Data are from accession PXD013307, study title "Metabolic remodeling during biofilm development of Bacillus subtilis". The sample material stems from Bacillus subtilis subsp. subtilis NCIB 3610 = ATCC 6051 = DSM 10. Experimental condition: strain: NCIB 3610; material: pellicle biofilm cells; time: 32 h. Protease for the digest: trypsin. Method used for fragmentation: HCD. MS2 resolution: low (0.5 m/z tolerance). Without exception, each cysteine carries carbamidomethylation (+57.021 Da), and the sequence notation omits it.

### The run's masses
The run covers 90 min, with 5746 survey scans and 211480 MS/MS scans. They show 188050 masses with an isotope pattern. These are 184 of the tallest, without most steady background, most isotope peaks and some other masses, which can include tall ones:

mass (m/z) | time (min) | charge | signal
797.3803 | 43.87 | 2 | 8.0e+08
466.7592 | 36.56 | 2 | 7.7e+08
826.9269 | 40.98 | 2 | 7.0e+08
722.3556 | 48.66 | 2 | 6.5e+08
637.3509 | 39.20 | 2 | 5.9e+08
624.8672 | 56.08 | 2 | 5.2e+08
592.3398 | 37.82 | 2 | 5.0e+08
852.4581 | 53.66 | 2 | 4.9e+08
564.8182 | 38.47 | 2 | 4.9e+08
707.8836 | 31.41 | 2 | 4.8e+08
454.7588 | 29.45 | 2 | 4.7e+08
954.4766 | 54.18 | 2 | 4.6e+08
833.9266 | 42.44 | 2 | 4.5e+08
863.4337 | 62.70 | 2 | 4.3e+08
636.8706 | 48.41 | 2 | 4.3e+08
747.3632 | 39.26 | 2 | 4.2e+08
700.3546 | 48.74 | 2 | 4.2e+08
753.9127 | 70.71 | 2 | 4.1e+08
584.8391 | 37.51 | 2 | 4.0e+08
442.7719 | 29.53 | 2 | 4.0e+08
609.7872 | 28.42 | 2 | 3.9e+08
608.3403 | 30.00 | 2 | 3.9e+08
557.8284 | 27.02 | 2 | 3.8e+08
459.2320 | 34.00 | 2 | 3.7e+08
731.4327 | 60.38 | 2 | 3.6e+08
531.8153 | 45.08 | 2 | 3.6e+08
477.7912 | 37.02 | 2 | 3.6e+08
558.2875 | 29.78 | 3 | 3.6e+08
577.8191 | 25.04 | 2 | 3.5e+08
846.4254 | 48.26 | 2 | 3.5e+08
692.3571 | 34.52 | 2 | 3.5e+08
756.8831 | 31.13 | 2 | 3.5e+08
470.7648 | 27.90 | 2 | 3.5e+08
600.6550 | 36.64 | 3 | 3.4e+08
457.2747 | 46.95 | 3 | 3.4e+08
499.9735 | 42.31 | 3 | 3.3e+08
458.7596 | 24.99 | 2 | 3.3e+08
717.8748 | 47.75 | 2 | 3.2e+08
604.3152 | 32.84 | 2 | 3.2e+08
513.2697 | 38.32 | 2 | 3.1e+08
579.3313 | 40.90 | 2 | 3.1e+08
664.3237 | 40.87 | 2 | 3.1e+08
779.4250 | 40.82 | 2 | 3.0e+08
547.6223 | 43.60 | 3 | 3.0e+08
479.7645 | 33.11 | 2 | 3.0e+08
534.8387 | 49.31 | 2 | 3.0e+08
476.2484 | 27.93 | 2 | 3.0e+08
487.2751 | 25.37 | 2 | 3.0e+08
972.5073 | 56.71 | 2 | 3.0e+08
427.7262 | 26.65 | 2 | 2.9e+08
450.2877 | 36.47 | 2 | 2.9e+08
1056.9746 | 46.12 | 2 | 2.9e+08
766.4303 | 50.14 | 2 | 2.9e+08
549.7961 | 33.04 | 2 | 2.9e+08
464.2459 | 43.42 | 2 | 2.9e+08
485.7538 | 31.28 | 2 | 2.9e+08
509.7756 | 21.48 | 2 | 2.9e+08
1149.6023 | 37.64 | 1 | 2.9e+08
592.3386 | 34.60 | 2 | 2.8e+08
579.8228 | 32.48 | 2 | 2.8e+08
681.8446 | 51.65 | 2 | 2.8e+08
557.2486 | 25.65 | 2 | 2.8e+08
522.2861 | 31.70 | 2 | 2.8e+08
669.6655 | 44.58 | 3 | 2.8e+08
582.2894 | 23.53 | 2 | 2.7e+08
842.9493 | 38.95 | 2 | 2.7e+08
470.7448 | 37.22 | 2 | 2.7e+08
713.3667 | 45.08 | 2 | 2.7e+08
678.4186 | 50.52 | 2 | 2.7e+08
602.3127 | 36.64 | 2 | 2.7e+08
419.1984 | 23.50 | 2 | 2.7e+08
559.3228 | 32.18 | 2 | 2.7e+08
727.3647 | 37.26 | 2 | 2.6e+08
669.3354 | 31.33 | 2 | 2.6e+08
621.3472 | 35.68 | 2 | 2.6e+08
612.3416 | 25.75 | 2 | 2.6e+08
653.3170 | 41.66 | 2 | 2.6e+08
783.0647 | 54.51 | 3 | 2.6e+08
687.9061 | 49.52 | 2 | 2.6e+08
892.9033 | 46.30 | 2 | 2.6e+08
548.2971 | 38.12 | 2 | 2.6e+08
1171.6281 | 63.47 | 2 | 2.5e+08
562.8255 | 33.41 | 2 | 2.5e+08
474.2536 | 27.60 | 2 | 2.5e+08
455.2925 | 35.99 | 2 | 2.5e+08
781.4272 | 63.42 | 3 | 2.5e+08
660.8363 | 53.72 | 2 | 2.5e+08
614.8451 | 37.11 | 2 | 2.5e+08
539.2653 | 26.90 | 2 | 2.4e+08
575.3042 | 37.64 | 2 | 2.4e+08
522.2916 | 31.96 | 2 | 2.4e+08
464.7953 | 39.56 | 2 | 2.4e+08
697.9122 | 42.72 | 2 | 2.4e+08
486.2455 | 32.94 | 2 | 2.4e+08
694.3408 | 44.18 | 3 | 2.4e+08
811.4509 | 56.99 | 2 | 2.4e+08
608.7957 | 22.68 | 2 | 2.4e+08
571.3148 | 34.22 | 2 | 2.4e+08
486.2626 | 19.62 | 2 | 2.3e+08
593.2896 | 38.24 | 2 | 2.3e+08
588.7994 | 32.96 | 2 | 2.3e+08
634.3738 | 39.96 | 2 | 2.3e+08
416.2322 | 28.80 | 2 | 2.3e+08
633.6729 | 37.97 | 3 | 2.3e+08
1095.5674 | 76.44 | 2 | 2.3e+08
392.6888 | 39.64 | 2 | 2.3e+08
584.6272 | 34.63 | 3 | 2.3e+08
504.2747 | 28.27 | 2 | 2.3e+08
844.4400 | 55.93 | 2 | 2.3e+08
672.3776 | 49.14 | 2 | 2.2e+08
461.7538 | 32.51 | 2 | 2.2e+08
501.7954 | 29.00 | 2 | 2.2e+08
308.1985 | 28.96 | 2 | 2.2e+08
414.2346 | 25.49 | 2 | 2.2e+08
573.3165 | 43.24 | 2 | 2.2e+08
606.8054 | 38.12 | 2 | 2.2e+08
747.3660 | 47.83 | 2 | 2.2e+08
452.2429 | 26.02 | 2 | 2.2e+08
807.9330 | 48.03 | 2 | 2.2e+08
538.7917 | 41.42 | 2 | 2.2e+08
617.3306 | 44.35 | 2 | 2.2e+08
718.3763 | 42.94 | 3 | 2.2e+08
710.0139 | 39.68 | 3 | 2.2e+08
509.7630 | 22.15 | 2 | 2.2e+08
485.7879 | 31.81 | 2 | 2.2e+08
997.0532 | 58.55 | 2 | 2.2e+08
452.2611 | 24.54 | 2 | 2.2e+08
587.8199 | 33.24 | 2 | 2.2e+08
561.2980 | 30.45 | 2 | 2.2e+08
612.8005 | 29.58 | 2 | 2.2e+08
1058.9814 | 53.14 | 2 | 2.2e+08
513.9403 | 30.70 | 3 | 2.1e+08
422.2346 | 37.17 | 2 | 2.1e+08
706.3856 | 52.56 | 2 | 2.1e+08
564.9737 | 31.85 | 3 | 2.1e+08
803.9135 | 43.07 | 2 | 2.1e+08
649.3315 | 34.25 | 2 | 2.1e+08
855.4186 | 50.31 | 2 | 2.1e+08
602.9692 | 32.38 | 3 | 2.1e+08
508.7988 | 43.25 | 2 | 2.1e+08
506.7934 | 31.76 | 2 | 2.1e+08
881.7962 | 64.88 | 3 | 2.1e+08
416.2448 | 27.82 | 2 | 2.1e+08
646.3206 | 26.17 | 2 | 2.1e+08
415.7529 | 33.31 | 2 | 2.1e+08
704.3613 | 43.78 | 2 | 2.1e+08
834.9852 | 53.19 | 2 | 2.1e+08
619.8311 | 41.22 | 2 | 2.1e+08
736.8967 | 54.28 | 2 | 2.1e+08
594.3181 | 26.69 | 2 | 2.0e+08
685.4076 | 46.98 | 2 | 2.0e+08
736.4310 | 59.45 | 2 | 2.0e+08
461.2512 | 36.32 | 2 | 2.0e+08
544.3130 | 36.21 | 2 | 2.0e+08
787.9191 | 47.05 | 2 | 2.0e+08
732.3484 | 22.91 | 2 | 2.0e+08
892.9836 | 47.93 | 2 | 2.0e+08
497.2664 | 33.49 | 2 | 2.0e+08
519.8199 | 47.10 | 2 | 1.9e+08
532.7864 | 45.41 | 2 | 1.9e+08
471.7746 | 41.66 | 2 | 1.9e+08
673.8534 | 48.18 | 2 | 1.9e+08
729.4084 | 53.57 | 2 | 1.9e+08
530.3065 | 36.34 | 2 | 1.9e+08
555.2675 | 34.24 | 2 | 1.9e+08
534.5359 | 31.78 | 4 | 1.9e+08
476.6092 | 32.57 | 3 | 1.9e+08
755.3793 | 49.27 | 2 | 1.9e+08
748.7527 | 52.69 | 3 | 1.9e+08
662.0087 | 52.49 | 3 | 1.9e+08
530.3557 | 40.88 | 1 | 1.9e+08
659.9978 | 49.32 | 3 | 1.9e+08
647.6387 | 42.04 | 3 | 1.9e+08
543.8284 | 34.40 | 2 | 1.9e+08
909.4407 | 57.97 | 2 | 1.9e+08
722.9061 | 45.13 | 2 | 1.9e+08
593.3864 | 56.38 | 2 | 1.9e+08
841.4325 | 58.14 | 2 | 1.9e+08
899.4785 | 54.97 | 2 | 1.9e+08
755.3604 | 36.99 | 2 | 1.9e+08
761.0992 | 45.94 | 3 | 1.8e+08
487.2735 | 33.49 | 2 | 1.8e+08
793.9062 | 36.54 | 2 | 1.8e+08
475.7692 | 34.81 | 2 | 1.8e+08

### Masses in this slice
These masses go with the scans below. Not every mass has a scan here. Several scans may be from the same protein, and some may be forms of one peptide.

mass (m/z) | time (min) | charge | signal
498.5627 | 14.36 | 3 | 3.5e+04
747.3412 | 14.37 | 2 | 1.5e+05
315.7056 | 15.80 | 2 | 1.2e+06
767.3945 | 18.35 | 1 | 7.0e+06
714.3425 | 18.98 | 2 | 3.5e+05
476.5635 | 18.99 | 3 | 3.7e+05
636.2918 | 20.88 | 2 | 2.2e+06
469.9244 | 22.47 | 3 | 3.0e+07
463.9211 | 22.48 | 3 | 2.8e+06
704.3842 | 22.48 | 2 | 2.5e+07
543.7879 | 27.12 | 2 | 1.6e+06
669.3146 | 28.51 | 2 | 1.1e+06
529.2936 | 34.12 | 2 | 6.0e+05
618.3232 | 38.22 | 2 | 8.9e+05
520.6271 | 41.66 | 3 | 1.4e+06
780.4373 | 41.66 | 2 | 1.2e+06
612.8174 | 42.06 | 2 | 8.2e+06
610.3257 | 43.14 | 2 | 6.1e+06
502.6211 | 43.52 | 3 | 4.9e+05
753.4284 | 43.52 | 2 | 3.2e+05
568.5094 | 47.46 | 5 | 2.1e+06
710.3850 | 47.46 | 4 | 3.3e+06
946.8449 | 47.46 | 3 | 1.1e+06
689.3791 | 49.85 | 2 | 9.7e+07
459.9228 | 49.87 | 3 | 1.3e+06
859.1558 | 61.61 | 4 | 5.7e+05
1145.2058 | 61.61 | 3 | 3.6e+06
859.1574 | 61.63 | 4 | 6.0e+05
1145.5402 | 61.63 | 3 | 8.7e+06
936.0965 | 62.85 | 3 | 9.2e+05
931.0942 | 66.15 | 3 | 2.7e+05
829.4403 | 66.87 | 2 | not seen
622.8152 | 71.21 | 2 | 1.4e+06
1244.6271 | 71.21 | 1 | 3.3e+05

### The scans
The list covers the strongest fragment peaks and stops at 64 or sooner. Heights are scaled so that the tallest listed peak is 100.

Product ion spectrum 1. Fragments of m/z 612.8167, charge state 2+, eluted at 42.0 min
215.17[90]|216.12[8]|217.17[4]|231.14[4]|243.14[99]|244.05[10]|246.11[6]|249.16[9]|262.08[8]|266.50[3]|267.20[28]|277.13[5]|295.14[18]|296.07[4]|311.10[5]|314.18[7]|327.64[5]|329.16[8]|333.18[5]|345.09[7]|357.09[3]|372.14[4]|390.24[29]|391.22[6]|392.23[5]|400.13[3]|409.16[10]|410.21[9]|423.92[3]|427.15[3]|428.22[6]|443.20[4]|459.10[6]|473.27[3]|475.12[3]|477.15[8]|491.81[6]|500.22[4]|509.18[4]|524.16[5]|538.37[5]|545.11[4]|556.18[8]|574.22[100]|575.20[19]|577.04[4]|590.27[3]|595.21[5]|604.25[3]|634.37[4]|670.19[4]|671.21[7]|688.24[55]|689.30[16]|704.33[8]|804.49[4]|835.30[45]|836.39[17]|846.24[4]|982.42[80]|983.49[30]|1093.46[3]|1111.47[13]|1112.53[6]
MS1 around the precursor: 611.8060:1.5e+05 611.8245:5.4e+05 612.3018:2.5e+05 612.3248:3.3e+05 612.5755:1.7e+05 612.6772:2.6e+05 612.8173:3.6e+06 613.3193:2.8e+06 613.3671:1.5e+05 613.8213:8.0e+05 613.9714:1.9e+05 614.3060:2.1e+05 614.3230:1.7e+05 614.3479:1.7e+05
Rank 1: LEFFNPSGSVK
Estimated probability: 99%
Protein: Probable cysteine synthase (ytkP, O34476)
Peak annotations: 215.17 is a2, 243.14 is b2, 246.11 is y2, 333.18 is y3, 390.24 is y4 or b3, 409.16 is y8-H2O 2+, 459.10 is y5-H2O, 477.15 is y5, 491.81 is y9 2+, 509.18 is a4, 556.18 is y10 2+ or y6-H2O, 574.22 is y6, 575.20 is y6 M+1, 670.19 is y7-H2O, 671.21 is y7-NH3, 688.24 is y7, 689.30 is y7 M+1, 835.30 is y8 or b7, 982.42 is y9, 983.49 is y9 M+1, 1093.46 is y10-H2O, 1111.47 is y10, 1112.53 is y10 M+1

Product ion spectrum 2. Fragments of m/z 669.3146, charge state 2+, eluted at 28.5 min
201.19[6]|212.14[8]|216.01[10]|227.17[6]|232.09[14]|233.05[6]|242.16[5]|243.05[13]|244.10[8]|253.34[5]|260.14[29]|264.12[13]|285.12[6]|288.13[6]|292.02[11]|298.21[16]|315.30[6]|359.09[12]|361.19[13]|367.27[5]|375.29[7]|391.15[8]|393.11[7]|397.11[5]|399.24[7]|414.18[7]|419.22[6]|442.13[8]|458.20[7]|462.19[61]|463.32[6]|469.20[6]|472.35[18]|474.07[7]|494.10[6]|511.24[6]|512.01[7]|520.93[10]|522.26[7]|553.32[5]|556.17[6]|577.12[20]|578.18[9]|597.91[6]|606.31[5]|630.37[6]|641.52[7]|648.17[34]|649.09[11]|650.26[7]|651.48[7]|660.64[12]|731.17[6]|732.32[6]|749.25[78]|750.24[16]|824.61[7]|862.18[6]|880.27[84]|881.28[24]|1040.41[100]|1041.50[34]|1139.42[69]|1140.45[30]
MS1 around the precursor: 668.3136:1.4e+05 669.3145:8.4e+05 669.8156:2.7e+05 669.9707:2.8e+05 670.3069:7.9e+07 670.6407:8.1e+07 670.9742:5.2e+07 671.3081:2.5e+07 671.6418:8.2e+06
Rank 1: VVVCMTADTGER
Estimated probability: 99%
Protein: Probable cysteine synthase (ytkP, O34476)
Peak annotations: 298.21 is b3, 361.19 is y3, 375.29 is y7 2+, 458.20 is b4, 462.19 is y4, 463.32 is y4 M+1, 520.93 is y9 2+, 577.12 is y5, 578.18 is y5 M+1, 630.37 is y6-H2O, 648.17 is y6, 649.09 is y6 M+1, 731.17 is y7-H2O, 732.32 is y7-NH3, 749.25 is y7, 750.24 is y7 M+1, 862.18 is y8-H2O, 880.27 is y8, 881.28 is y8 M+1, 1040.41 is y9, 1041.50 is y9 M+1, 1139.42 is y10, 1140.45 is y10 M+1

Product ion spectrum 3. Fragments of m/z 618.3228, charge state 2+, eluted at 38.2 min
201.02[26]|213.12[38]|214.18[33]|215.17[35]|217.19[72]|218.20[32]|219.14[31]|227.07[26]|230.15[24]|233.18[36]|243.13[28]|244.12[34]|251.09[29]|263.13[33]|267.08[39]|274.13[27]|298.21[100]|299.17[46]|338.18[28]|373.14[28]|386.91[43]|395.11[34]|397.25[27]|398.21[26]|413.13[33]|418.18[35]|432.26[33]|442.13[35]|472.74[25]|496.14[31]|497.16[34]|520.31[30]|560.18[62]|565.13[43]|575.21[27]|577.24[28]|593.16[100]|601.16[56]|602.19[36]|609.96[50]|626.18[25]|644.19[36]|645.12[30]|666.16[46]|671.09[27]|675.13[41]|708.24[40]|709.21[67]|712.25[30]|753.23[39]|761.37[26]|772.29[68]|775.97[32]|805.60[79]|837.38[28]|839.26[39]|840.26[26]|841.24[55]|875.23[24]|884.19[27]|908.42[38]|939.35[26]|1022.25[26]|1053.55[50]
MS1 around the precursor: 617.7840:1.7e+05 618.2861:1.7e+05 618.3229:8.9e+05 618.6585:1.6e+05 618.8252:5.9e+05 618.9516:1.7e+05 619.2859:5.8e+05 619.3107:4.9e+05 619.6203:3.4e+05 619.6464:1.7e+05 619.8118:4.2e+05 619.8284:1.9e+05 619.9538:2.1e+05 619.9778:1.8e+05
Rank 1: AILVMPDTM[+15.9949]TK
Estimated probability: 98%
Protein: Probable cysteine synthase (ytkP, O34476)
Peak annotations: 230.15 is y2-H2O, 298.21 is b3, 395.11 is y3, 397.25 is b4, 496.14 is y4, 708.24 is y6, 839.26 is y7, 840.26 is y7 M+1, 841.24 is b8

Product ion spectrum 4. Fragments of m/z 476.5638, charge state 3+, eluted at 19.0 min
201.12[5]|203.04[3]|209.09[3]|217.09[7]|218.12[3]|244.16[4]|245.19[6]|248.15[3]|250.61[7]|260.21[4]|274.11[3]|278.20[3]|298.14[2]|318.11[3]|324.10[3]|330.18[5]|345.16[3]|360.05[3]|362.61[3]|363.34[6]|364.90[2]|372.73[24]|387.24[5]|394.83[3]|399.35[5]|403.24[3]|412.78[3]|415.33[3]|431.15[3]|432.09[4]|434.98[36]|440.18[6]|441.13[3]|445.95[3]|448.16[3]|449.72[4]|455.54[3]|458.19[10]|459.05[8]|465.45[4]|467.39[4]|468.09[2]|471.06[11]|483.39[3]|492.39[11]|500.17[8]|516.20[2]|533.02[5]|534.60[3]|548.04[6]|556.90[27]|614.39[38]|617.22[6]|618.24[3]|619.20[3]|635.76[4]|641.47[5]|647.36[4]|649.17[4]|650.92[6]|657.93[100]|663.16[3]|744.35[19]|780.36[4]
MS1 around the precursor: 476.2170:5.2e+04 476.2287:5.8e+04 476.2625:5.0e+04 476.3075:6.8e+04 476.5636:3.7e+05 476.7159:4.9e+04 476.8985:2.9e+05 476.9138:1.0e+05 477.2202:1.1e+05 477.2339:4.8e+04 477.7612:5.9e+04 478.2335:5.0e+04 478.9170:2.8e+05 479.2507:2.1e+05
Rank 1: ISDEDAYTTTRR
Estimated probability: 99%
Protein: Probable cysteine synthase (ytkP, O34476)
Peak annotations: 201.12 is b2, 434.98 is y7 2+, 492.39 is y8 2+, 556.90 is y9 2+, 614.39 is y10 2+, 657.93 is y11 2+

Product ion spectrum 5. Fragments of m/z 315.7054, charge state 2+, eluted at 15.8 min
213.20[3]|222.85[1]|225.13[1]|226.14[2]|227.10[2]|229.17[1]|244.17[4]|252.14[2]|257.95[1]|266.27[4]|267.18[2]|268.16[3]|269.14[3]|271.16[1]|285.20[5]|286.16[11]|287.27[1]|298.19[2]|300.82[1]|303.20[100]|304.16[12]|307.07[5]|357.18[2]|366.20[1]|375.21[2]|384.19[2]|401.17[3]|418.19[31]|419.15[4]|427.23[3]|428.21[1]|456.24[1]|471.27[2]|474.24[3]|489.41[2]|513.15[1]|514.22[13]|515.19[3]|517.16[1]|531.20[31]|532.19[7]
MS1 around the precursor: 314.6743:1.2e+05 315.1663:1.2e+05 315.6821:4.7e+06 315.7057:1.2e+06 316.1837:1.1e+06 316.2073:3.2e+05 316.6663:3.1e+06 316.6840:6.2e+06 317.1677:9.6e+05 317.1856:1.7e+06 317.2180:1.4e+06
Rank 1: no peptide assigned

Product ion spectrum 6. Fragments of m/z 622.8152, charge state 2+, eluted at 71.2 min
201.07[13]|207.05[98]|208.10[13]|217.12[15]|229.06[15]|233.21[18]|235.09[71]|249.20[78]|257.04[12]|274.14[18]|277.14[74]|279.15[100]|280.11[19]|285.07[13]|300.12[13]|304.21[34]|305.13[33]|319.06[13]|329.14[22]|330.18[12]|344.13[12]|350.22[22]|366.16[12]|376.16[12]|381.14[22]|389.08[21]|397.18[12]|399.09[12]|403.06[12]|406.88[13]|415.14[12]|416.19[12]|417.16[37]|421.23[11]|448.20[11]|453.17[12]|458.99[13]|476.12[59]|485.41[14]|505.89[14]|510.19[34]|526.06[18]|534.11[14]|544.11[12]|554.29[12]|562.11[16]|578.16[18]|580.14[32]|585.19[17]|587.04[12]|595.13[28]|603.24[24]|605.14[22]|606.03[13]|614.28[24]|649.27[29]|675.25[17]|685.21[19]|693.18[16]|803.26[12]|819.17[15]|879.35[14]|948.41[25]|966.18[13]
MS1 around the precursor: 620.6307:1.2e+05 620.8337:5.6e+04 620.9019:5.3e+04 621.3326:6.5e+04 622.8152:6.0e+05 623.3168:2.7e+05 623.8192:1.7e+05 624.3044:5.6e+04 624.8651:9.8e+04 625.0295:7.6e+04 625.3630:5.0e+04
Rank 1: YLSTDLWSFI
Estimated probability: 95%
Protein: Probable cysteine synthase (ytkP, O34476)
Peak annotations: 249.20 is a2, 277.14 is b2, 279.15 is y2, 366.16 is y3, 580.14 is b5, 675.25 is b6-H2O, 693.18 is b6, 879.35 is b7, 948.41 is b8-H2O

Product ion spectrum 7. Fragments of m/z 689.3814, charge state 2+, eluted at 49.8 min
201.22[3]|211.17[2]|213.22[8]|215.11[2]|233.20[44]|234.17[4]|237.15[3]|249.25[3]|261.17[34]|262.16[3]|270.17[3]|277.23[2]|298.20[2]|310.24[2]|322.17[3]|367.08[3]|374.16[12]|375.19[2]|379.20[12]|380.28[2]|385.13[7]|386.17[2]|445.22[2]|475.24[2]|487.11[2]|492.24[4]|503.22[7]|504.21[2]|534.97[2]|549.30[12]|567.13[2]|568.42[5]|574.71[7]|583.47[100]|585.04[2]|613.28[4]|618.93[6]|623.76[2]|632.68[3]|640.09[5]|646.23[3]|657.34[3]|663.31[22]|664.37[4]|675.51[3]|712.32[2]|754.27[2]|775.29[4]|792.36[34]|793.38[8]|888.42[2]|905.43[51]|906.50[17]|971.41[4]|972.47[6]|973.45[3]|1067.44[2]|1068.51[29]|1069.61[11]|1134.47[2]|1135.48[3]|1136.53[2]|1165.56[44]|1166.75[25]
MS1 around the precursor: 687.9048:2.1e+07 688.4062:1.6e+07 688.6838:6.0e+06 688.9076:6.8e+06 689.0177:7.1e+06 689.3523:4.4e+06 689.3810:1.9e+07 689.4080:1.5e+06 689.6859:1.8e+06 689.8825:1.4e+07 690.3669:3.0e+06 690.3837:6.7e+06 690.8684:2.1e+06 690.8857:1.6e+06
Rank 1: VLPYLENGIGFR
Estimated probability: 99%
Protein: DNA-directed RNA polymerase subunit beta (rpoB, P37870)
Peak annotations: 213.22 is b2, 310.24 is b3, 322.17 is y2, 379.20 is y3, 380.28 is y3 M+1, 445.22 is a4, 475.24 is y4-NH3, 492.24 is y4, 549.30 is y5, 568.42 is b5-H2O, 583.47 is y10 2+, 646.23 is y6-NH3, 663.31 is y6, 664.37 is y6 M+1, 775.29 is y7-NH3, 792.36 is y7, 793.38 is y7 M+1, 888.42 is y8-NH3, 905.43 is y8, 906.50 is y8 M+1, 1068.51 is y9, 1069.61 is y9 M+1, 1165.56 is y10, 1166.75 is y10 M+1

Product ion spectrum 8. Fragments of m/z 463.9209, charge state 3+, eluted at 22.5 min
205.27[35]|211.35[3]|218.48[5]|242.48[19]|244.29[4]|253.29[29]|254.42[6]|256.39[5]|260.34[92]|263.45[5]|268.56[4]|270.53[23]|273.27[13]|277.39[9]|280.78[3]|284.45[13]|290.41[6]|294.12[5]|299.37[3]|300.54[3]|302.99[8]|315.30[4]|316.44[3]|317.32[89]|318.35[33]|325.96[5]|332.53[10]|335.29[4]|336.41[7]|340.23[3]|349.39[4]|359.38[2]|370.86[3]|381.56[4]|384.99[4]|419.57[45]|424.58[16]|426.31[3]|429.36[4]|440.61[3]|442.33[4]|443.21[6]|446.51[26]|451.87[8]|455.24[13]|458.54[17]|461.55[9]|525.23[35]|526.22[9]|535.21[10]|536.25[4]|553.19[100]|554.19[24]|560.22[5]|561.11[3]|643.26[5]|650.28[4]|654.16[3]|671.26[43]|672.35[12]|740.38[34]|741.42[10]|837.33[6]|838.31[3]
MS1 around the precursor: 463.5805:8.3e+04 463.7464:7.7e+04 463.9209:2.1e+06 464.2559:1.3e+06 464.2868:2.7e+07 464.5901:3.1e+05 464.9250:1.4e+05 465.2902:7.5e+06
Rank 1: LRPGEPPT[-18.0106]VENAK
Estimated probability: 85%
Alternative assignments: something else, 15%
Protein: DNA-directed RNA polymerase subunit beta (rpoB, P37870)
Peak annotations: 218.48 is y2, 242.48 is a2, 253.29 is b2-NH3, 270.53 is b2, 277.39 is b5 2+, 325.96 is b6 2+, 332.53 is y3, 419.57 is y8 2+, 424.58 is b4, 461.55 is y4

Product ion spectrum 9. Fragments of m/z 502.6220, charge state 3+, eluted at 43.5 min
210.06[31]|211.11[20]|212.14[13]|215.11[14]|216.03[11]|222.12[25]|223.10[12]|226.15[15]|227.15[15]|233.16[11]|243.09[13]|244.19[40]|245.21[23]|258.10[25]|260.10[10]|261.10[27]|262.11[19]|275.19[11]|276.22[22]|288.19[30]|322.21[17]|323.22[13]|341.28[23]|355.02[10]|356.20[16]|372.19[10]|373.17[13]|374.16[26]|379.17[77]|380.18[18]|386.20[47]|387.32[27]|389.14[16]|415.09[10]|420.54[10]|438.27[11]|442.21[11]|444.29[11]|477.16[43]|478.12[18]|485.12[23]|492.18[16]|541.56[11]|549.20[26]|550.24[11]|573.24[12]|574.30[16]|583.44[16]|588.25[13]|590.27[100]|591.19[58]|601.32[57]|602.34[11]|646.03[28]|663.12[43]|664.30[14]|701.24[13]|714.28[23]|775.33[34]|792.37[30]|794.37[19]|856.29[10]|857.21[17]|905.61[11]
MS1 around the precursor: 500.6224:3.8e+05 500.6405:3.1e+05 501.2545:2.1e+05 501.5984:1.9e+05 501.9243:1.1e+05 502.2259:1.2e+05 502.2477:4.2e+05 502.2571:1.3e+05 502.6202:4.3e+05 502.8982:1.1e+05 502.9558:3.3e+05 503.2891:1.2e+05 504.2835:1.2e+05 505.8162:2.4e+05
Compared with scan 7, the neutral mass is about 128.10 Da heavier. Shared peaks include scan 7's y2, y3, y4, y5, y6 and y7. Shifted by that mass: that scan's b2 to 341.28 (b3 here), b3 to 438.27 (b4 here).
Rank 1: KVLPYLENGIGFR
Estimated probability: 99%
Protein: DNA-directed RNA polymerase subunit beta (rpoB, P37870)
Peak annotations: 210.06 is b2-H2O, 322.21 is y2, 341.28 is b3, 379.17 is y3, 380.18 is y3 M+1, 438.27 is b4, 492.18 is y4, 549.20 is y5, 550.24 is y5 M+1, 601.32 is b5, 602.34 is b5 M+1, 663.12 is y6, 664.30 is y6 M+1, 714.28 is b6, 792.37 is y7

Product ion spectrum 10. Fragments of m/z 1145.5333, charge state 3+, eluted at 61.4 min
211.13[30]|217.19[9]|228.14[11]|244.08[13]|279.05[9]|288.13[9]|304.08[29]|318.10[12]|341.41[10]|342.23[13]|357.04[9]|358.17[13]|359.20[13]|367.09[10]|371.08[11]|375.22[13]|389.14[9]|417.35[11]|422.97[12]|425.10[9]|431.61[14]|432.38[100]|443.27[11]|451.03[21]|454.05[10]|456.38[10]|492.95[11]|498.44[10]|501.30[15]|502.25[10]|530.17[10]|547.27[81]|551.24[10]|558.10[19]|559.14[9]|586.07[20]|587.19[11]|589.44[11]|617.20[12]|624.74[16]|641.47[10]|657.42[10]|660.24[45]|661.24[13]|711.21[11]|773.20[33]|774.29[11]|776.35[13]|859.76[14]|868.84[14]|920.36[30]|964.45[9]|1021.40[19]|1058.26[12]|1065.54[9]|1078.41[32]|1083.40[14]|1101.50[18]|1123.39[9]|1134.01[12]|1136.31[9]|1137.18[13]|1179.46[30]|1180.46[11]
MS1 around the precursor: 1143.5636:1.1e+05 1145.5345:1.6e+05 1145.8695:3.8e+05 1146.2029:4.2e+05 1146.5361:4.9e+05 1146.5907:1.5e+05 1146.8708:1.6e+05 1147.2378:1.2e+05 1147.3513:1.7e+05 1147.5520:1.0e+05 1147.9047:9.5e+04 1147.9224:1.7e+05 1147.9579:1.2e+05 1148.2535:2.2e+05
Rank 1: ETGEVKDQDVFMGDFPIMTDTGTFIIN[+0.9840]GAER
Estimated probability: 98%
Protein: DNA-directed RNA polymerase subunit beta (rpoB, P37870)
Peak annotations: 288.13 is b3, 304.08 is y2, 357.04 is y3-H2O, 375.22 is y3, 432.38 is y4, 530.17 is y5-NH3, 547.27 is y5, 551.24 is b10 2+, 624.74 is b11 2+, 660.24 is y6, 661.24 is y6 M+1, 773.20 is y7, 774.29 is y7 M+1, 776.35 is b14 2+, 868.84 is y16 2+, 920.36 is y8, 1021.40 is y9, 1078.41 is y10, 1083.40 is b10-H2O, 1101.50 is b10, 1179.46 is y11, 1180.46 is y11 M+1

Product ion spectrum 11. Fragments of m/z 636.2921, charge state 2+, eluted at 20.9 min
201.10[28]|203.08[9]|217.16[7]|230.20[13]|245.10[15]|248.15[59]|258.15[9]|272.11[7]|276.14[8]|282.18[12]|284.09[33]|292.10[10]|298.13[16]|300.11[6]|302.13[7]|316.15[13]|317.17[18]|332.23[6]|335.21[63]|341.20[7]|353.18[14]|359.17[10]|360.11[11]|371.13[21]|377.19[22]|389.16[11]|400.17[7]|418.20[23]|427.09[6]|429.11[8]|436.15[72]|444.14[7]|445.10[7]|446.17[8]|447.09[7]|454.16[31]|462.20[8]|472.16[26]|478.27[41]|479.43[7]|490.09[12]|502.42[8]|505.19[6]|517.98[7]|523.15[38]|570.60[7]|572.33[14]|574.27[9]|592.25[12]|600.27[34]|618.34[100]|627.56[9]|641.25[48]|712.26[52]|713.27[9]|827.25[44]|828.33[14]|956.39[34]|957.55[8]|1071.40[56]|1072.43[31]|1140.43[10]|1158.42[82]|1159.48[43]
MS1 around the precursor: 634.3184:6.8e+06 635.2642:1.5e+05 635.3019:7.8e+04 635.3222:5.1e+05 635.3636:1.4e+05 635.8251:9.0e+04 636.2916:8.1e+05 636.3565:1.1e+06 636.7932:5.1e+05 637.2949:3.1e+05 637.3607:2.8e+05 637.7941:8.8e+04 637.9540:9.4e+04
Rank 1: ISDEDAYTTTR
Estimated probability: 99%
Protein: Probable cysteine synthase (ytkP, O34476)
Peak annotations: 201.10 is b2, 258.15 is y2-H2O, 276.14 is y2, 298.13 is b3-H2O, 316.15 is b3, 359.17 is y3-H2O, 360.11 is y3-NH3, 377.19 is y3, 427.09 is b4-H2O, 445.10 is b4, 478.27 is y4, 479.43 is y4 M+1, 627.56 is p-H2O 2+, 641.25 is y5, 712.26 is y6, 713.27 is y6 M+1, 827.25 is y7, 828.33 is y7 M+1, 956.39 is y8, 957.55 is y8 M+1, 1071.40 is y9, 1072.43 is y9 M+1, 1140.43 is y10-H2O, 1158.42 is y10, 1159.48 is y10 M+1

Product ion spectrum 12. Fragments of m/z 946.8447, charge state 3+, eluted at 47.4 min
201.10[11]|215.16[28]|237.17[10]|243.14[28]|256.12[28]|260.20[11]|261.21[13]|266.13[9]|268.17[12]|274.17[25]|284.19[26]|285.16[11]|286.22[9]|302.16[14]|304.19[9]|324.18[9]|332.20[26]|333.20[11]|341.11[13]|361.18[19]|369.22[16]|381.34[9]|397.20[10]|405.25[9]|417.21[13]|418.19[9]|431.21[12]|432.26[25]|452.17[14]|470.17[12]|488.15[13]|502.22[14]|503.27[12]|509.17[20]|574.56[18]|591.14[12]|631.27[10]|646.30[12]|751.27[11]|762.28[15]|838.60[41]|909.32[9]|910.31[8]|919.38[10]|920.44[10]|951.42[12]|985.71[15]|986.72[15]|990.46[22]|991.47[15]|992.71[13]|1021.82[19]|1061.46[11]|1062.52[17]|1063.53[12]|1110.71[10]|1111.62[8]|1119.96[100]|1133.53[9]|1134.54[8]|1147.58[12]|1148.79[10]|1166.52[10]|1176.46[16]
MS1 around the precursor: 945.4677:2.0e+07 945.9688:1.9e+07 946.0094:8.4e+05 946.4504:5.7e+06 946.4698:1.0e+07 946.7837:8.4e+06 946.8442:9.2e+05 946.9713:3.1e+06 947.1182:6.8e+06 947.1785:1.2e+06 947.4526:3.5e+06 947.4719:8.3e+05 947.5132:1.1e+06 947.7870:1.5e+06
Rank 1: ELFPDITVHVVEPAGSPVLSGGKPGAHK
Estimated probability: 90%
Protein: Probable cysteine synthase (ytkP, O34476)
Peak annotations: 215.16 is a2, 243.14 is b2, 266.13 is y2-H2O, 284.19 is y2, 509.17 is y5, 574.56 is y12 2+, 646.30 is y14 2+, 751.27 is y8, 838.60 is y9, 951.42 is y10, 1062.52 is y22 2+, 1133.53 is b10-H2O, 1147.58 is y12

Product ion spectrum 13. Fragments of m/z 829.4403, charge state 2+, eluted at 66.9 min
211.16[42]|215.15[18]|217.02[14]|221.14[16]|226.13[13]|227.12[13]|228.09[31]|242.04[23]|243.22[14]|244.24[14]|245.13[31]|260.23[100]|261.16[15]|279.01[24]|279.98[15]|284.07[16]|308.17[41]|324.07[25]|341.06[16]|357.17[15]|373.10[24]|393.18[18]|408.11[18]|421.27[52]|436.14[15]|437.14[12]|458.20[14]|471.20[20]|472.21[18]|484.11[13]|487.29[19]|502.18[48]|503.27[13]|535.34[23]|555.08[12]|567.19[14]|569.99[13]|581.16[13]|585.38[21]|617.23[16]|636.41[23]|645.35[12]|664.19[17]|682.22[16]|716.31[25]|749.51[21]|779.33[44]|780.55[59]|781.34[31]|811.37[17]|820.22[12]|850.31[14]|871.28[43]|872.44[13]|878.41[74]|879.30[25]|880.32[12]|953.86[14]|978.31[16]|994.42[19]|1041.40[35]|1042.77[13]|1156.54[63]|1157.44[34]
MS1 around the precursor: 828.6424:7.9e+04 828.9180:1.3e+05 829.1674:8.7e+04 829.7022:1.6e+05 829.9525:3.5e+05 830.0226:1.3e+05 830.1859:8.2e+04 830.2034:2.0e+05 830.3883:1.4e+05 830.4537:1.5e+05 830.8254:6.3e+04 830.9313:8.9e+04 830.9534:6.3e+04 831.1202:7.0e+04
Rank 1: PPILNEDVYDEIIK
Estimated probability: 98%
Protein: Probable cysteine synthase (ytkP, O34476)
Peak annotations: 260.23 is y2, 308.17 is b3, 373.10 is y3, 393.18 is a4, 421.27 is b4, 502.18 is y4, 503.27 is y4 M+1, 535.34 is b5, 617.23 is y5, 636.41 is a6, 664.19 is b6, 779.33 is b7, 780.55 is y6, 878.41 is b8, 994.42 is y8, 1041.40 is b9, 1156.54 is b10, 1157.44 is b10 M+1

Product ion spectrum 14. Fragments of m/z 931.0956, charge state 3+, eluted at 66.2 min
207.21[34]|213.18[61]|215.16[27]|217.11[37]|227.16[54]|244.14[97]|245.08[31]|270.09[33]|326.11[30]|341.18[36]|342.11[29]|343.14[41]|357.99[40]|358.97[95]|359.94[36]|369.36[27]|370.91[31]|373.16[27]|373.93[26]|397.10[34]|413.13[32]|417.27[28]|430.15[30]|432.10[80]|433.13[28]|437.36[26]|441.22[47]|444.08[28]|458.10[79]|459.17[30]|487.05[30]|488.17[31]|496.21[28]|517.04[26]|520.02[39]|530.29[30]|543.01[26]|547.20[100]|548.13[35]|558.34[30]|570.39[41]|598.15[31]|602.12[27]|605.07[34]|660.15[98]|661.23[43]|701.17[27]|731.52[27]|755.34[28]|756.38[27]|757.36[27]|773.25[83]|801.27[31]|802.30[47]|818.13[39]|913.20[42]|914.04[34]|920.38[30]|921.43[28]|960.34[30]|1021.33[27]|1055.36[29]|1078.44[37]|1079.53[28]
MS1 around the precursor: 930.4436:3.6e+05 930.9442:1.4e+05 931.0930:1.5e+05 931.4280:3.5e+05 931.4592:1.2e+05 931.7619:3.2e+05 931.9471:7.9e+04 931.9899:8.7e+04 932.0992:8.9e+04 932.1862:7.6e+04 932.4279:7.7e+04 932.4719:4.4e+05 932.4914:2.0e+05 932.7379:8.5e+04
Against scan 10, this peptide measures about 643.31 Da lighter. Recurring here: that scan's y4, y5, y6, y7, y8, y9 and y10. Shifted by that mass: that scan's b10 to 458.10 (b4 here).
Rank 1: DQDVFMGDFPIMTDTGTFIIN[+0.9840]GAER
Estimated probability: 95%
Protein: DNA-directed RNA polymerase subunit beta (rpoB, P37870)
Peak annotations: 244.14 is b2, 358.97 is b3, 432.10 is y4, 433.13 is y4 M+1, 458.10 is b4, 459.17 is b4 M+1, 547.20 is y5, 548.13 is y5 M+1, 605.07 is b5, 660.15 is y6, 661.23 is y6 M+1, 755.34 is y7-H2O or y14-NH3 2+, 773.25 is y7, 920.38 is y8, 1021.33 is y9, 1055.36 is b9, 1078.44 is y10, 1079.53 is y10 M+1

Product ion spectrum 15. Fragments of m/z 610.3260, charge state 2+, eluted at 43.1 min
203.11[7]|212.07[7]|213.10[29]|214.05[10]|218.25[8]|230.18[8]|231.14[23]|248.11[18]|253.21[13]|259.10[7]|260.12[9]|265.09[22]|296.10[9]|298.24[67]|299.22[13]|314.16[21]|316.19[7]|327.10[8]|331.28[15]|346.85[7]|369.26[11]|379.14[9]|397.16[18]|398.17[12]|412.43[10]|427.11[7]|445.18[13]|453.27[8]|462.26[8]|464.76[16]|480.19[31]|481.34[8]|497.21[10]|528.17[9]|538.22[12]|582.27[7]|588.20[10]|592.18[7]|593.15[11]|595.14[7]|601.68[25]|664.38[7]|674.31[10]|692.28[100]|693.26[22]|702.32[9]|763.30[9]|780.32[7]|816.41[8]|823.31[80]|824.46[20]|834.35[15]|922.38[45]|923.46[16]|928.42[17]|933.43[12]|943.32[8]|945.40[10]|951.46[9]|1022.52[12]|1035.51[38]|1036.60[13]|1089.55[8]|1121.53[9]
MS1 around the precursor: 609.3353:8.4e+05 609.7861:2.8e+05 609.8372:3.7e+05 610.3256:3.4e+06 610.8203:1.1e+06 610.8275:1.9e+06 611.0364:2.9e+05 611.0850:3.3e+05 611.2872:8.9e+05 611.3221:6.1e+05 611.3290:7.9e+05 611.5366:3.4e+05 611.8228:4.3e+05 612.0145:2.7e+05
Relative to scan 3, the neutral mass is about 15.99 Da lighter. Shared peaks include that scan's b4. Shifted by that mass: that scan's y3 to 379.14, y4 to 480.19, y6 to 692.28, y7 to 823.31.
Rank 1: AILVMPDTMTK
Estimated probability: 99%
Protein: Probable cysteine synthase (ytkP, O34476)
Peak annotations: 230.18 is y2-H2O, 231.14 is y2-NH3, 248.11 is y2, 298.24 is b3 or y5 2+, 346.85 is y6 2+, 369.26 is a4, 379.14 is y3, 397.16 is b4, 412.43 is y7 2+, 480.19 is y4, 481.34 is y4 M+1, 528.17 is b5, 595.14 is y5, 674.31 is y6-H2O, 692.28 is y6, 693.26 is y6 M+1, 823.31 is y7, 824.46 is y7 M+1, 922.38 is y8, 923.46 is y8 M+1, 1035.51 is y9, 1036.60 is y9 M+1

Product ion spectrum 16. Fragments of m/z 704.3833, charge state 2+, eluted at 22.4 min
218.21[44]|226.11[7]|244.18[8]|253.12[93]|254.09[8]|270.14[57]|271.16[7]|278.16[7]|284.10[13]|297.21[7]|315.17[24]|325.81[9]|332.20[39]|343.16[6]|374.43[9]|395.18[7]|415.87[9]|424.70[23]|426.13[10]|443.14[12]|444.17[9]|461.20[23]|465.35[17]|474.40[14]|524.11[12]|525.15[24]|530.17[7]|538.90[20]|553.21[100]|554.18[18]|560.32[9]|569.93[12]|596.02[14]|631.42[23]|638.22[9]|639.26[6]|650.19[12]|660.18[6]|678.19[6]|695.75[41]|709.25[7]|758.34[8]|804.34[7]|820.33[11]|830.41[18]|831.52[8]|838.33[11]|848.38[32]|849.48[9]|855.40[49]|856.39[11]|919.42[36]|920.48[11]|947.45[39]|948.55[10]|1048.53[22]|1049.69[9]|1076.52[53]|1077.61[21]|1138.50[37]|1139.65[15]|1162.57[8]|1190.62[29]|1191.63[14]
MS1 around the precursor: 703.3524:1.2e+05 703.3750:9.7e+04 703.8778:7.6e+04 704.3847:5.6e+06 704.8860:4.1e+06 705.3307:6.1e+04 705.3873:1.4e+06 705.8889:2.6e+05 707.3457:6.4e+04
Relative to scan 8, this peptide measures about 18.01 Da heavier. The peaks in common include that scan's b2, b6 2+, y2, y3 and y4.
Rank 1: LRPGEPPTVENAK
Estimated probability: 99%
Protein: DNA-directed RNA polymerase subunit beta (rpoB, P37870)
Peak annotations: 218.21 is y2, 253.12 is b2-NH3, 270.14 is b2, 315.17 is y3-NH3, 325.81 is b6 2+, 332.20 is y3, 424.70 is b8 2+, 443.14 is y4-H2O, 461.20 is y4, 474.40 is b9 2+, 538.90 is b10 2+, 553.21 is b5, 554.18 is b5 M+1, 560.32 is y5, 569.93 is y11 2+, 631.42 is b12 2+, 650.19 is b6, 695.75 is p-H2O 2+, 758.34 is y7, 830.41 is b8-H2O, 838.33 is y8-NH3, 848.38 is b8, 849.48 is b8 M+1, 855.40 is y8, 856.39 is y8 M+1, 947.45 is b9, 948.55 is b9 M+1, 1048.53 is a10, 1076.52 is b10, 1077.61 is b10 M+1, 1138.50 is y11, 1139.65 is y11 M+1, 1162.57 is a11, 1190.62 is b11, 1191.63 is b11 M+1

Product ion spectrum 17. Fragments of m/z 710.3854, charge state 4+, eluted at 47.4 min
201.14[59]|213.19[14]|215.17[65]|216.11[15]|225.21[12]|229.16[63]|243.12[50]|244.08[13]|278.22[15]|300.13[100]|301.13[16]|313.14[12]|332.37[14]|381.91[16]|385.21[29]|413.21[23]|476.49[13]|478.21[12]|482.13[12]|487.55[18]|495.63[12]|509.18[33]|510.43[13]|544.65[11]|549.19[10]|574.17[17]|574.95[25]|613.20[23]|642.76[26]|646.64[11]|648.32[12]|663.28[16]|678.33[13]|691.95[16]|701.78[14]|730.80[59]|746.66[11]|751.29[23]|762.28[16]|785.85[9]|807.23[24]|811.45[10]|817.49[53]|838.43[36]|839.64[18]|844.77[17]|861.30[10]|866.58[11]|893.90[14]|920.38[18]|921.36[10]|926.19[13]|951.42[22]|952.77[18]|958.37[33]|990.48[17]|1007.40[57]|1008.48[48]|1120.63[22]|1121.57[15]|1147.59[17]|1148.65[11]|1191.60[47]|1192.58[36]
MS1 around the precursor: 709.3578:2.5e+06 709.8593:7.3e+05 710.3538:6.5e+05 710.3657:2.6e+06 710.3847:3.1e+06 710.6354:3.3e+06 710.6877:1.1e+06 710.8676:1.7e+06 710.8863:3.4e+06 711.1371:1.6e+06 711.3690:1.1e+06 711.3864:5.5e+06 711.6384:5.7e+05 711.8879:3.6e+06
Same neutral mass as scan 12, at another charge and at about the same time. The peaks in common include that scan's b2, y5, y8, y9, y10 and y12.
Rank 1: ELFPDITVHVVEPAGSPVLSGGKPGAHK
Estimated probability: 99%
Protein: Probable cysteine synthase (ytkP, O34476)
Peak annotations: 215.17 is a2, 243.12 is b2, 509.18 is y5, 574.17 is a5 or y12 2+, 730.80 is y16 2+, 746.66 is y23 3+, 751.29 is y8, 838.43 is y9, 893.90 is y19 2+, 951.42 is y10, 1147.59 is y12, 1148.65 is y12 M+1

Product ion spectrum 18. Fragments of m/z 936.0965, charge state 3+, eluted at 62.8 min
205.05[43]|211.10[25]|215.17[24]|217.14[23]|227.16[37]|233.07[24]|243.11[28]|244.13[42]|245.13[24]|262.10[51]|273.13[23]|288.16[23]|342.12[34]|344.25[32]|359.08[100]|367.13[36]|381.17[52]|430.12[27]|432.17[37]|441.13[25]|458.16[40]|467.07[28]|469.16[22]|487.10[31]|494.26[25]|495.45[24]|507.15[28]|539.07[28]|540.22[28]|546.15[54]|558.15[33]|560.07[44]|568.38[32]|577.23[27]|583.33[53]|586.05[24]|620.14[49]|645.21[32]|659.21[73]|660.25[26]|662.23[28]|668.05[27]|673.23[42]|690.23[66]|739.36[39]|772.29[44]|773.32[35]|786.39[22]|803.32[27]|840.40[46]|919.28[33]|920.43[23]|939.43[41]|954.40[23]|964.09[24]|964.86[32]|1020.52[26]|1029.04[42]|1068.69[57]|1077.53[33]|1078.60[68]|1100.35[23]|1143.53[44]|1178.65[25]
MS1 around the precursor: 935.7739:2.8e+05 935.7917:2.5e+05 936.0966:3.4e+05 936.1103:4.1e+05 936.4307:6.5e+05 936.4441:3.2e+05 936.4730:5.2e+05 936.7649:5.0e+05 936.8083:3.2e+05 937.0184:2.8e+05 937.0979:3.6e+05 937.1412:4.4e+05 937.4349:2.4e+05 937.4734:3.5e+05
Relative to scan 14, the neutral mass is about 15.00 Da heavier. Recurring here: scan 14's b2, b3, b4 and y4.
Rank 1: DQDVFM[+15.9949]GDFPIMTDTGTFIINGAER
Estimated probability: 60%
Alternative assignments: DQDVFMGDFPIM[+15.9949]TDTGTFIINGAER, 30%
The fragments leave the site open.
Protein: DNA-directed RNA polymerase subunit beta (rpoB, P37870)
Peak annotations, assuming the first: 244.13 is b2, 359.08 is b3, 430.12 is a4, 432.17 is y4, 441.13 is b4-NH3, 458.16 is b4, 546.15 is y5, 577.23 is a5, 659.21 is y6, 660.25 is y6 M+1, 772.29 is y7, 919.28 is y8, 920.43 is y8 M+1, 1020.52 is y9, 1077.53 is y10, 1178.65 is y11

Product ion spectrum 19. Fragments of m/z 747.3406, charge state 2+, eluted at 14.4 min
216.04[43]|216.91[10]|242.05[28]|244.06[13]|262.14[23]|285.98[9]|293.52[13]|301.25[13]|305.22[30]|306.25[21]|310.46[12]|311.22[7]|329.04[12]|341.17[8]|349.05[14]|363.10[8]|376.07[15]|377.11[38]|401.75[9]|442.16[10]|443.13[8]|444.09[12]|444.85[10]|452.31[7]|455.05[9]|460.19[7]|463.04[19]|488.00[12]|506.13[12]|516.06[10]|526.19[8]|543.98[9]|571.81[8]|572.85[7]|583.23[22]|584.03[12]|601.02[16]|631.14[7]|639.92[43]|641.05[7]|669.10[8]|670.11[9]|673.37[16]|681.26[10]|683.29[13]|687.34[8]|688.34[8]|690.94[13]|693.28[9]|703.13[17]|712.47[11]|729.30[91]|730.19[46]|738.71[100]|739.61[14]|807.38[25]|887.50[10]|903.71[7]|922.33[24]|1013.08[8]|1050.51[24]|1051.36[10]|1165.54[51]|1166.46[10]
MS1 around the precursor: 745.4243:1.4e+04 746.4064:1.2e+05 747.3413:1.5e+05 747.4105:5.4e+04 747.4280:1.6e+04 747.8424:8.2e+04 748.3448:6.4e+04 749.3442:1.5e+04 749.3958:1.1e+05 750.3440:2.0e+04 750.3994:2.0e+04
Rank 1: NTLDKDNTENSDK
Estimated probability: 99%
Protein: DNA-directed RNA polymerase subunit beta (rpoB, P37870)
Peak annotations: 216.04 is b2, 244.06 is y2-H2O, 262.14 is y2, 301.25 is a3, 329.04 is b3, 349.05 is y3, 444.09 is b4, 463.04 is y4, 526.19 is y9 2+, 583.23 is y10 2+, 639.92 is y11 2+, 687.34 is b6, 693.28 is y6, 738.71 is p-H2O 2+, 807.38 is y7, 922.33 is y8, 1050.51 is y9, 1051.36 is y9 M+1, 1165.54 is y10, 1166.46 is y10 M+1

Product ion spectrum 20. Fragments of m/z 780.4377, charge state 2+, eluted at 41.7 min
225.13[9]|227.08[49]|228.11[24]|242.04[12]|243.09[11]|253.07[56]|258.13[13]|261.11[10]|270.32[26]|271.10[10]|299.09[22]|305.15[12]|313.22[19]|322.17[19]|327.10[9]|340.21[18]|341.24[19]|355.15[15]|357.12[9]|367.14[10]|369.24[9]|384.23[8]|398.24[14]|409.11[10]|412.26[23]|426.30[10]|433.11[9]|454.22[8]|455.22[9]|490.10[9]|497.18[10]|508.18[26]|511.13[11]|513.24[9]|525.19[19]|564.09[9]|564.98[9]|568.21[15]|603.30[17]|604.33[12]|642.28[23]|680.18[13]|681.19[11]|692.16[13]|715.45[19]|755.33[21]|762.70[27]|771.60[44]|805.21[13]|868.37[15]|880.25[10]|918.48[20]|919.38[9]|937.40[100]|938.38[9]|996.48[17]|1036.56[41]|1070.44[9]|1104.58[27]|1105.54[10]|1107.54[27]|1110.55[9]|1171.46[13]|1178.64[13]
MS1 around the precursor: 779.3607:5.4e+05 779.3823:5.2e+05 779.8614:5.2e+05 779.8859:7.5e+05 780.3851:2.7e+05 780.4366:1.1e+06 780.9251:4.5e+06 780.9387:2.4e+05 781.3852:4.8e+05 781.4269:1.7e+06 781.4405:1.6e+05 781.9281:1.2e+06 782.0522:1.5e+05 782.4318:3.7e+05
Rank 1: LRSVGELLQNQFR
Estimated probability: 99%
Protein: DNA-directed RNA polymerase subunit beta (rpoB, P37870)
Peak annotations: 253.07 is b2-NH3, 305.15 is y2-NH3, 322.17 is y2, 340.21 is b3-NH3, 357.12 is b3, 513.24 is b5, 642.28 is b6, 755.33 is b7, 771.60 is p-H2O 2+, 918.48 is y7, 919.38 is y7 M+1, 996.48 is b9, 1104.58 is y9, 1105.54 is y9 M+1, 1110.55 is b10

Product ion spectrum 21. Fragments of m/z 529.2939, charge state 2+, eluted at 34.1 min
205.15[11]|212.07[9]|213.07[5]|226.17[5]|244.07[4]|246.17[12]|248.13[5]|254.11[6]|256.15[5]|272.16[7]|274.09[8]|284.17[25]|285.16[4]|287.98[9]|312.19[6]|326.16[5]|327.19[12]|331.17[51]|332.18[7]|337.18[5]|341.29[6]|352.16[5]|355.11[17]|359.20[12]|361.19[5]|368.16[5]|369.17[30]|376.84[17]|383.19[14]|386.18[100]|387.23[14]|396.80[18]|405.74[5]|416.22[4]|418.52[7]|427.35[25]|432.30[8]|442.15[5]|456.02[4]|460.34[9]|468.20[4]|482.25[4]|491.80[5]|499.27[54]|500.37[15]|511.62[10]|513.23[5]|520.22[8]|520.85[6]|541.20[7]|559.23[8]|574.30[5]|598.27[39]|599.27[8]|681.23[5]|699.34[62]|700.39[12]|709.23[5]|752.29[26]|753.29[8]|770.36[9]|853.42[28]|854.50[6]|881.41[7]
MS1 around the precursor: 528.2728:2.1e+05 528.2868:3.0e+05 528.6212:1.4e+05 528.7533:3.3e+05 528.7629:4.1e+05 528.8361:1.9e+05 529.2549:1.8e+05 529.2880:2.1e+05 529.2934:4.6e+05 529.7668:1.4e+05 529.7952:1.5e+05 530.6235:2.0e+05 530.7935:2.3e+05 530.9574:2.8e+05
Rank 1: GFT[-18.0106]ATVIPNR
Estimated probability: 85%
Alternative assignments: something else, 15%
Protein: DNA-directed RNA polymerase subunit beta (rpoB, P37870)
Peak annotations: 205.15 is b2, 272.16 is y2-NH3, 287.98 is b3, 331.17 is a4, 359.20 is b4, 368.16 is y3-H2O, 369.17 is y3-NH3, 386.18 is y3, 387.23 is y3 M+1, 427.35 is y8 2+, 442.15 is b5-H2O, 460.34 is b5, 482.25 is y4-NH3, 499.27 is y4, 500.37 is y4 M+1, 520.22 is p-H2O 2+, 541.20 is b6-H2O, 559.23 is b6, 598.27 is y5, 599.27 is y5 M+1, 699.34 is y6, 700.39 is y6 M+1, 770.36 is y7, 853.42 is y8, 854.50 is y8 M+1

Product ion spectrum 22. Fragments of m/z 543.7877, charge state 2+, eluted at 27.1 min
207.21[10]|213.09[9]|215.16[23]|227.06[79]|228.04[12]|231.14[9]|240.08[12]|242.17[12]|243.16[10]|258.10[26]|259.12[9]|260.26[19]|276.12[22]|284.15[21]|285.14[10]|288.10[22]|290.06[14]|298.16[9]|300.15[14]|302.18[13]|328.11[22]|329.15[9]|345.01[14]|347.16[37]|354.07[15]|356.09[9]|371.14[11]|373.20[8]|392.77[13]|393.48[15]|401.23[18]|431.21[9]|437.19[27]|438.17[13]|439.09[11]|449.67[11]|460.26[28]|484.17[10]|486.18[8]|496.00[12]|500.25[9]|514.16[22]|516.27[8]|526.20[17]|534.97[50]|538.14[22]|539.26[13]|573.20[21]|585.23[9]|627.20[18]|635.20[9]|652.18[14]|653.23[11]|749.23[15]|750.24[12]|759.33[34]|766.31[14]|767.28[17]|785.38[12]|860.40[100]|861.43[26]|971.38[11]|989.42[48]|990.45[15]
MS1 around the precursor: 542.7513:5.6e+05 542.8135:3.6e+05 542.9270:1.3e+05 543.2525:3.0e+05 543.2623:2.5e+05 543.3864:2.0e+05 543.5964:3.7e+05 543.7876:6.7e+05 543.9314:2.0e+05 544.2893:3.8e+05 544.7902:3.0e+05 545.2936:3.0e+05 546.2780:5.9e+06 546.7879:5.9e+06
Rank 1: PETGEILAEK
Estimated probability: 99%
Protein: DNA-directed RNA polymerase subunit beta (rpoB, P37870)
Peak annotations: 227.06 is b2, 258.10 is y2-H2O, 276.12 is y2, 300.15 is a3, 328.11 is b3, 347.16 is y3, 460.26 is y4, 514.16 is b5, 534.97 is p-H2O 2+, 573.20 is y5, 627.20 is b6, 759.33 is y7, 860.40 is y8, 861.43 is y8 M+1, 989.42 is y9, 990.45 is y9 M+1

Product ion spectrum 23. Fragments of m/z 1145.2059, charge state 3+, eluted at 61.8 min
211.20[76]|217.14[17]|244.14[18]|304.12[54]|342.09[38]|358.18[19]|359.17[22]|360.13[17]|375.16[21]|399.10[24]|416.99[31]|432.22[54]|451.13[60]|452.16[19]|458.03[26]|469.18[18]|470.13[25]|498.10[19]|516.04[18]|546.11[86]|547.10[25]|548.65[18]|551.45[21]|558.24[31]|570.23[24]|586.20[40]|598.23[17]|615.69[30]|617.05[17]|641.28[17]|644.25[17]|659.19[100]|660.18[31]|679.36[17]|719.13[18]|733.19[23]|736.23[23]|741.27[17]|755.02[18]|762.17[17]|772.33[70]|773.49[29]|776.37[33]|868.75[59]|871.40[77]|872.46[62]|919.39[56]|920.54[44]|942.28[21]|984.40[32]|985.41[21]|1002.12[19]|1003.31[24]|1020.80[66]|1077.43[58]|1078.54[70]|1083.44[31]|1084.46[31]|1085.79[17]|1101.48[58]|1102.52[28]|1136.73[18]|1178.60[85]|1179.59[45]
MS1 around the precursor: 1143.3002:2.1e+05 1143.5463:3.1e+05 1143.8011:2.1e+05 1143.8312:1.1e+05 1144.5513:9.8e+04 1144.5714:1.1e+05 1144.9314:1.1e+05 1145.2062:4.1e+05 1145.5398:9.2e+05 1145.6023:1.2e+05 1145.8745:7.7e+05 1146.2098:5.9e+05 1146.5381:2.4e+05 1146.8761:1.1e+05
Compared with scan 10, this peptide measures about 0.98 Da lighter. Recurring here: scan 10's b10, b10 2+, b14 2+, y2, y3, y4 and y16 2+.
Rank 1: ETGEVKDQDVFMGDFPIMTDTGTFIINGAER
Estimated probability: 98%
Protein: DNA-directed RNA polymerase subunit beta (rpoB, P37870)
Peak annotations: 304.12 is y2, 358.18 is y3-NH3, 375.16 is y3, 399.10 is b4-H2O, 416.99 is b4, 432.22 is y4, 498.10 is b5-H2O, 516.04 is b5, 546.11 is y5, 547.10 is y5 M+1, 551.45 is b10 2+, 641.28 is y6-H2O, 644.25 is b6, 659.19 is y6, 660.18 is y6 M+1, 719.13 is b13 2+, 741.27 is b7-H2O, 772.33 is y7, 773.49 is y7 M+1, 776.37 is b14 2+, 868.75 is y16 2+, 919.39 is y8, 942.28 is y17 2+, 984.40 is b9-H2O, 985.41 is b9-H2O M+1, 1020.80 is b18 2+ or y9, 1077.43 is y10, 1083.44 is b10-H2O, 1101.48 is b10, 1102.52 is b10 M+1, 1178.60 is y11, 1179.59 is y11 M+1

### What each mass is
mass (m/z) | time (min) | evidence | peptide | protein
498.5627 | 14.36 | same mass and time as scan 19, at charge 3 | NTLDKDNTENSDK | rpoB
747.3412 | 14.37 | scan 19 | NTLDKDNTENSDK | rpoB
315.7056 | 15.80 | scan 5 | unknown | -
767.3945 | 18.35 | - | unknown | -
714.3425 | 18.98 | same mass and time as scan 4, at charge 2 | ISDEDAYTTTRR | ytkP
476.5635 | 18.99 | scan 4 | ISDEDAYTTTRR | ytkP
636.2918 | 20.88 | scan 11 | ISDEDAYTTTR | ytkP
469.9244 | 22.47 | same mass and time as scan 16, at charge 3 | LRPGEPPTVENAK | rpoB
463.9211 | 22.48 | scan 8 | LRPGEPPT[-18.0106]VENAK | rpoB
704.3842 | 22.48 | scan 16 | LRPGEPPTVENAK | rpoB
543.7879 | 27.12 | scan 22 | PETGEILAEK | rpoB
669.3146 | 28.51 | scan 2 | VVVCMTADTGER | ytkP
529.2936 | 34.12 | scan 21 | GFT[-18.0106]ATVIPNR | rpoB
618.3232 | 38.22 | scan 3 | AILVMPDTM[+15.9949]TK | ytkP
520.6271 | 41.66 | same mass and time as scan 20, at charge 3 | LRSVGELLQNQFR | rpoB
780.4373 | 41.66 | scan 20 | LRSVGELLQNQFR | rpoB
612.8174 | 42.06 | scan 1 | LEFFNPSGSVK | ytkP
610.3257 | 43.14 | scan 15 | AILVMPDTMTK | ytkP
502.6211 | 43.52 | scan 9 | KVLPYLENGIGFR | rpoB
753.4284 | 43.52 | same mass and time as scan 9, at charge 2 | KVLPYLENGIGFR | rpoB
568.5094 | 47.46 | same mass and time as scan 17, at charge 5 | ELFPDITVHVVEPAGSPVLSGGKPGAHK | ytkP
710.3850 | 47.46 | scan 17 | ELFPDITVHVVEPAGSPVLSGGKPGAHK | ytkP
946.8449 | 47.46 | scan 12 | ELFPDITVHVVEPAGSPVLSGGKPGAHK | ytkP
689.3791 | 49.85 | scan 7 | VLPYLENGIGFR | rpoB
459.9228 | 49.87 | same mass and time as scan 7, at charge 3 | VLPYLENGIGFR | rpoB
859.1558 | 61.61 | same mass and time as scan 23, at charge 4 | ETGEVKDQDVFMGDFPIMTDTGTFIINGAER | rpoB
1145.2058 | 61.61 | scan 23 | ETGEVKDQDVFMGDFPIMTDTGTFIINGAER | rpoB
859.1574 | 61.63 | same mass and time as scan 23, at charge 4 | ETGEVKDQDVFMGDFPIMTDTGTFIINGAER | rpoB
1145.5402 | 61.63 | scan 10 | ETGEVKDQDVFMGDFPIMTDTGTFIIN[+0.9840]GAER | rpoB
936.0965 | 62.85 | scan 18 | DQDVFM[+15.9949]GDFPIMTDTGTFIINGAER (site uncertain) | rpoB
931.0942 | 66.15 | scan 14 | DQDVFMGDFPIMTDTGTFIIN[+0.9840]GAER | rpoB
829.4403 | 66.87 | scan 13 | PPILNEDVYDEIIK | ytkP
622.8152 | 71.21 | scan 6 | YLSTDLWSFI | ytkP
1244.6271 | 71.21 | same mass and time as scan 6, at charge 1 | YLSTDLWSFI | ytkP

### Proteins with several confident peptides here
- Scans 1, 2, 3, 4, 6, 11, 12, 13, 15 and 17: 8 peptides of Probable cysteine synthase (ytkP, O34476). These scans cover residues 35-45, 91-101, 196-223, 233-258 and 290-311 of its 311 residues.
- Scans 7, 8, 9, 10, 14, 16, 18, 19, 20, 21, 22 and 23: 9 peptides of DNA-directed RNA polymerase subunit beta (rpoB, P37870). These scans cover residues 102-132, 157-166, 219-231, 240-252, 297-306, 317-329 and 409-421 of its 1193 residues.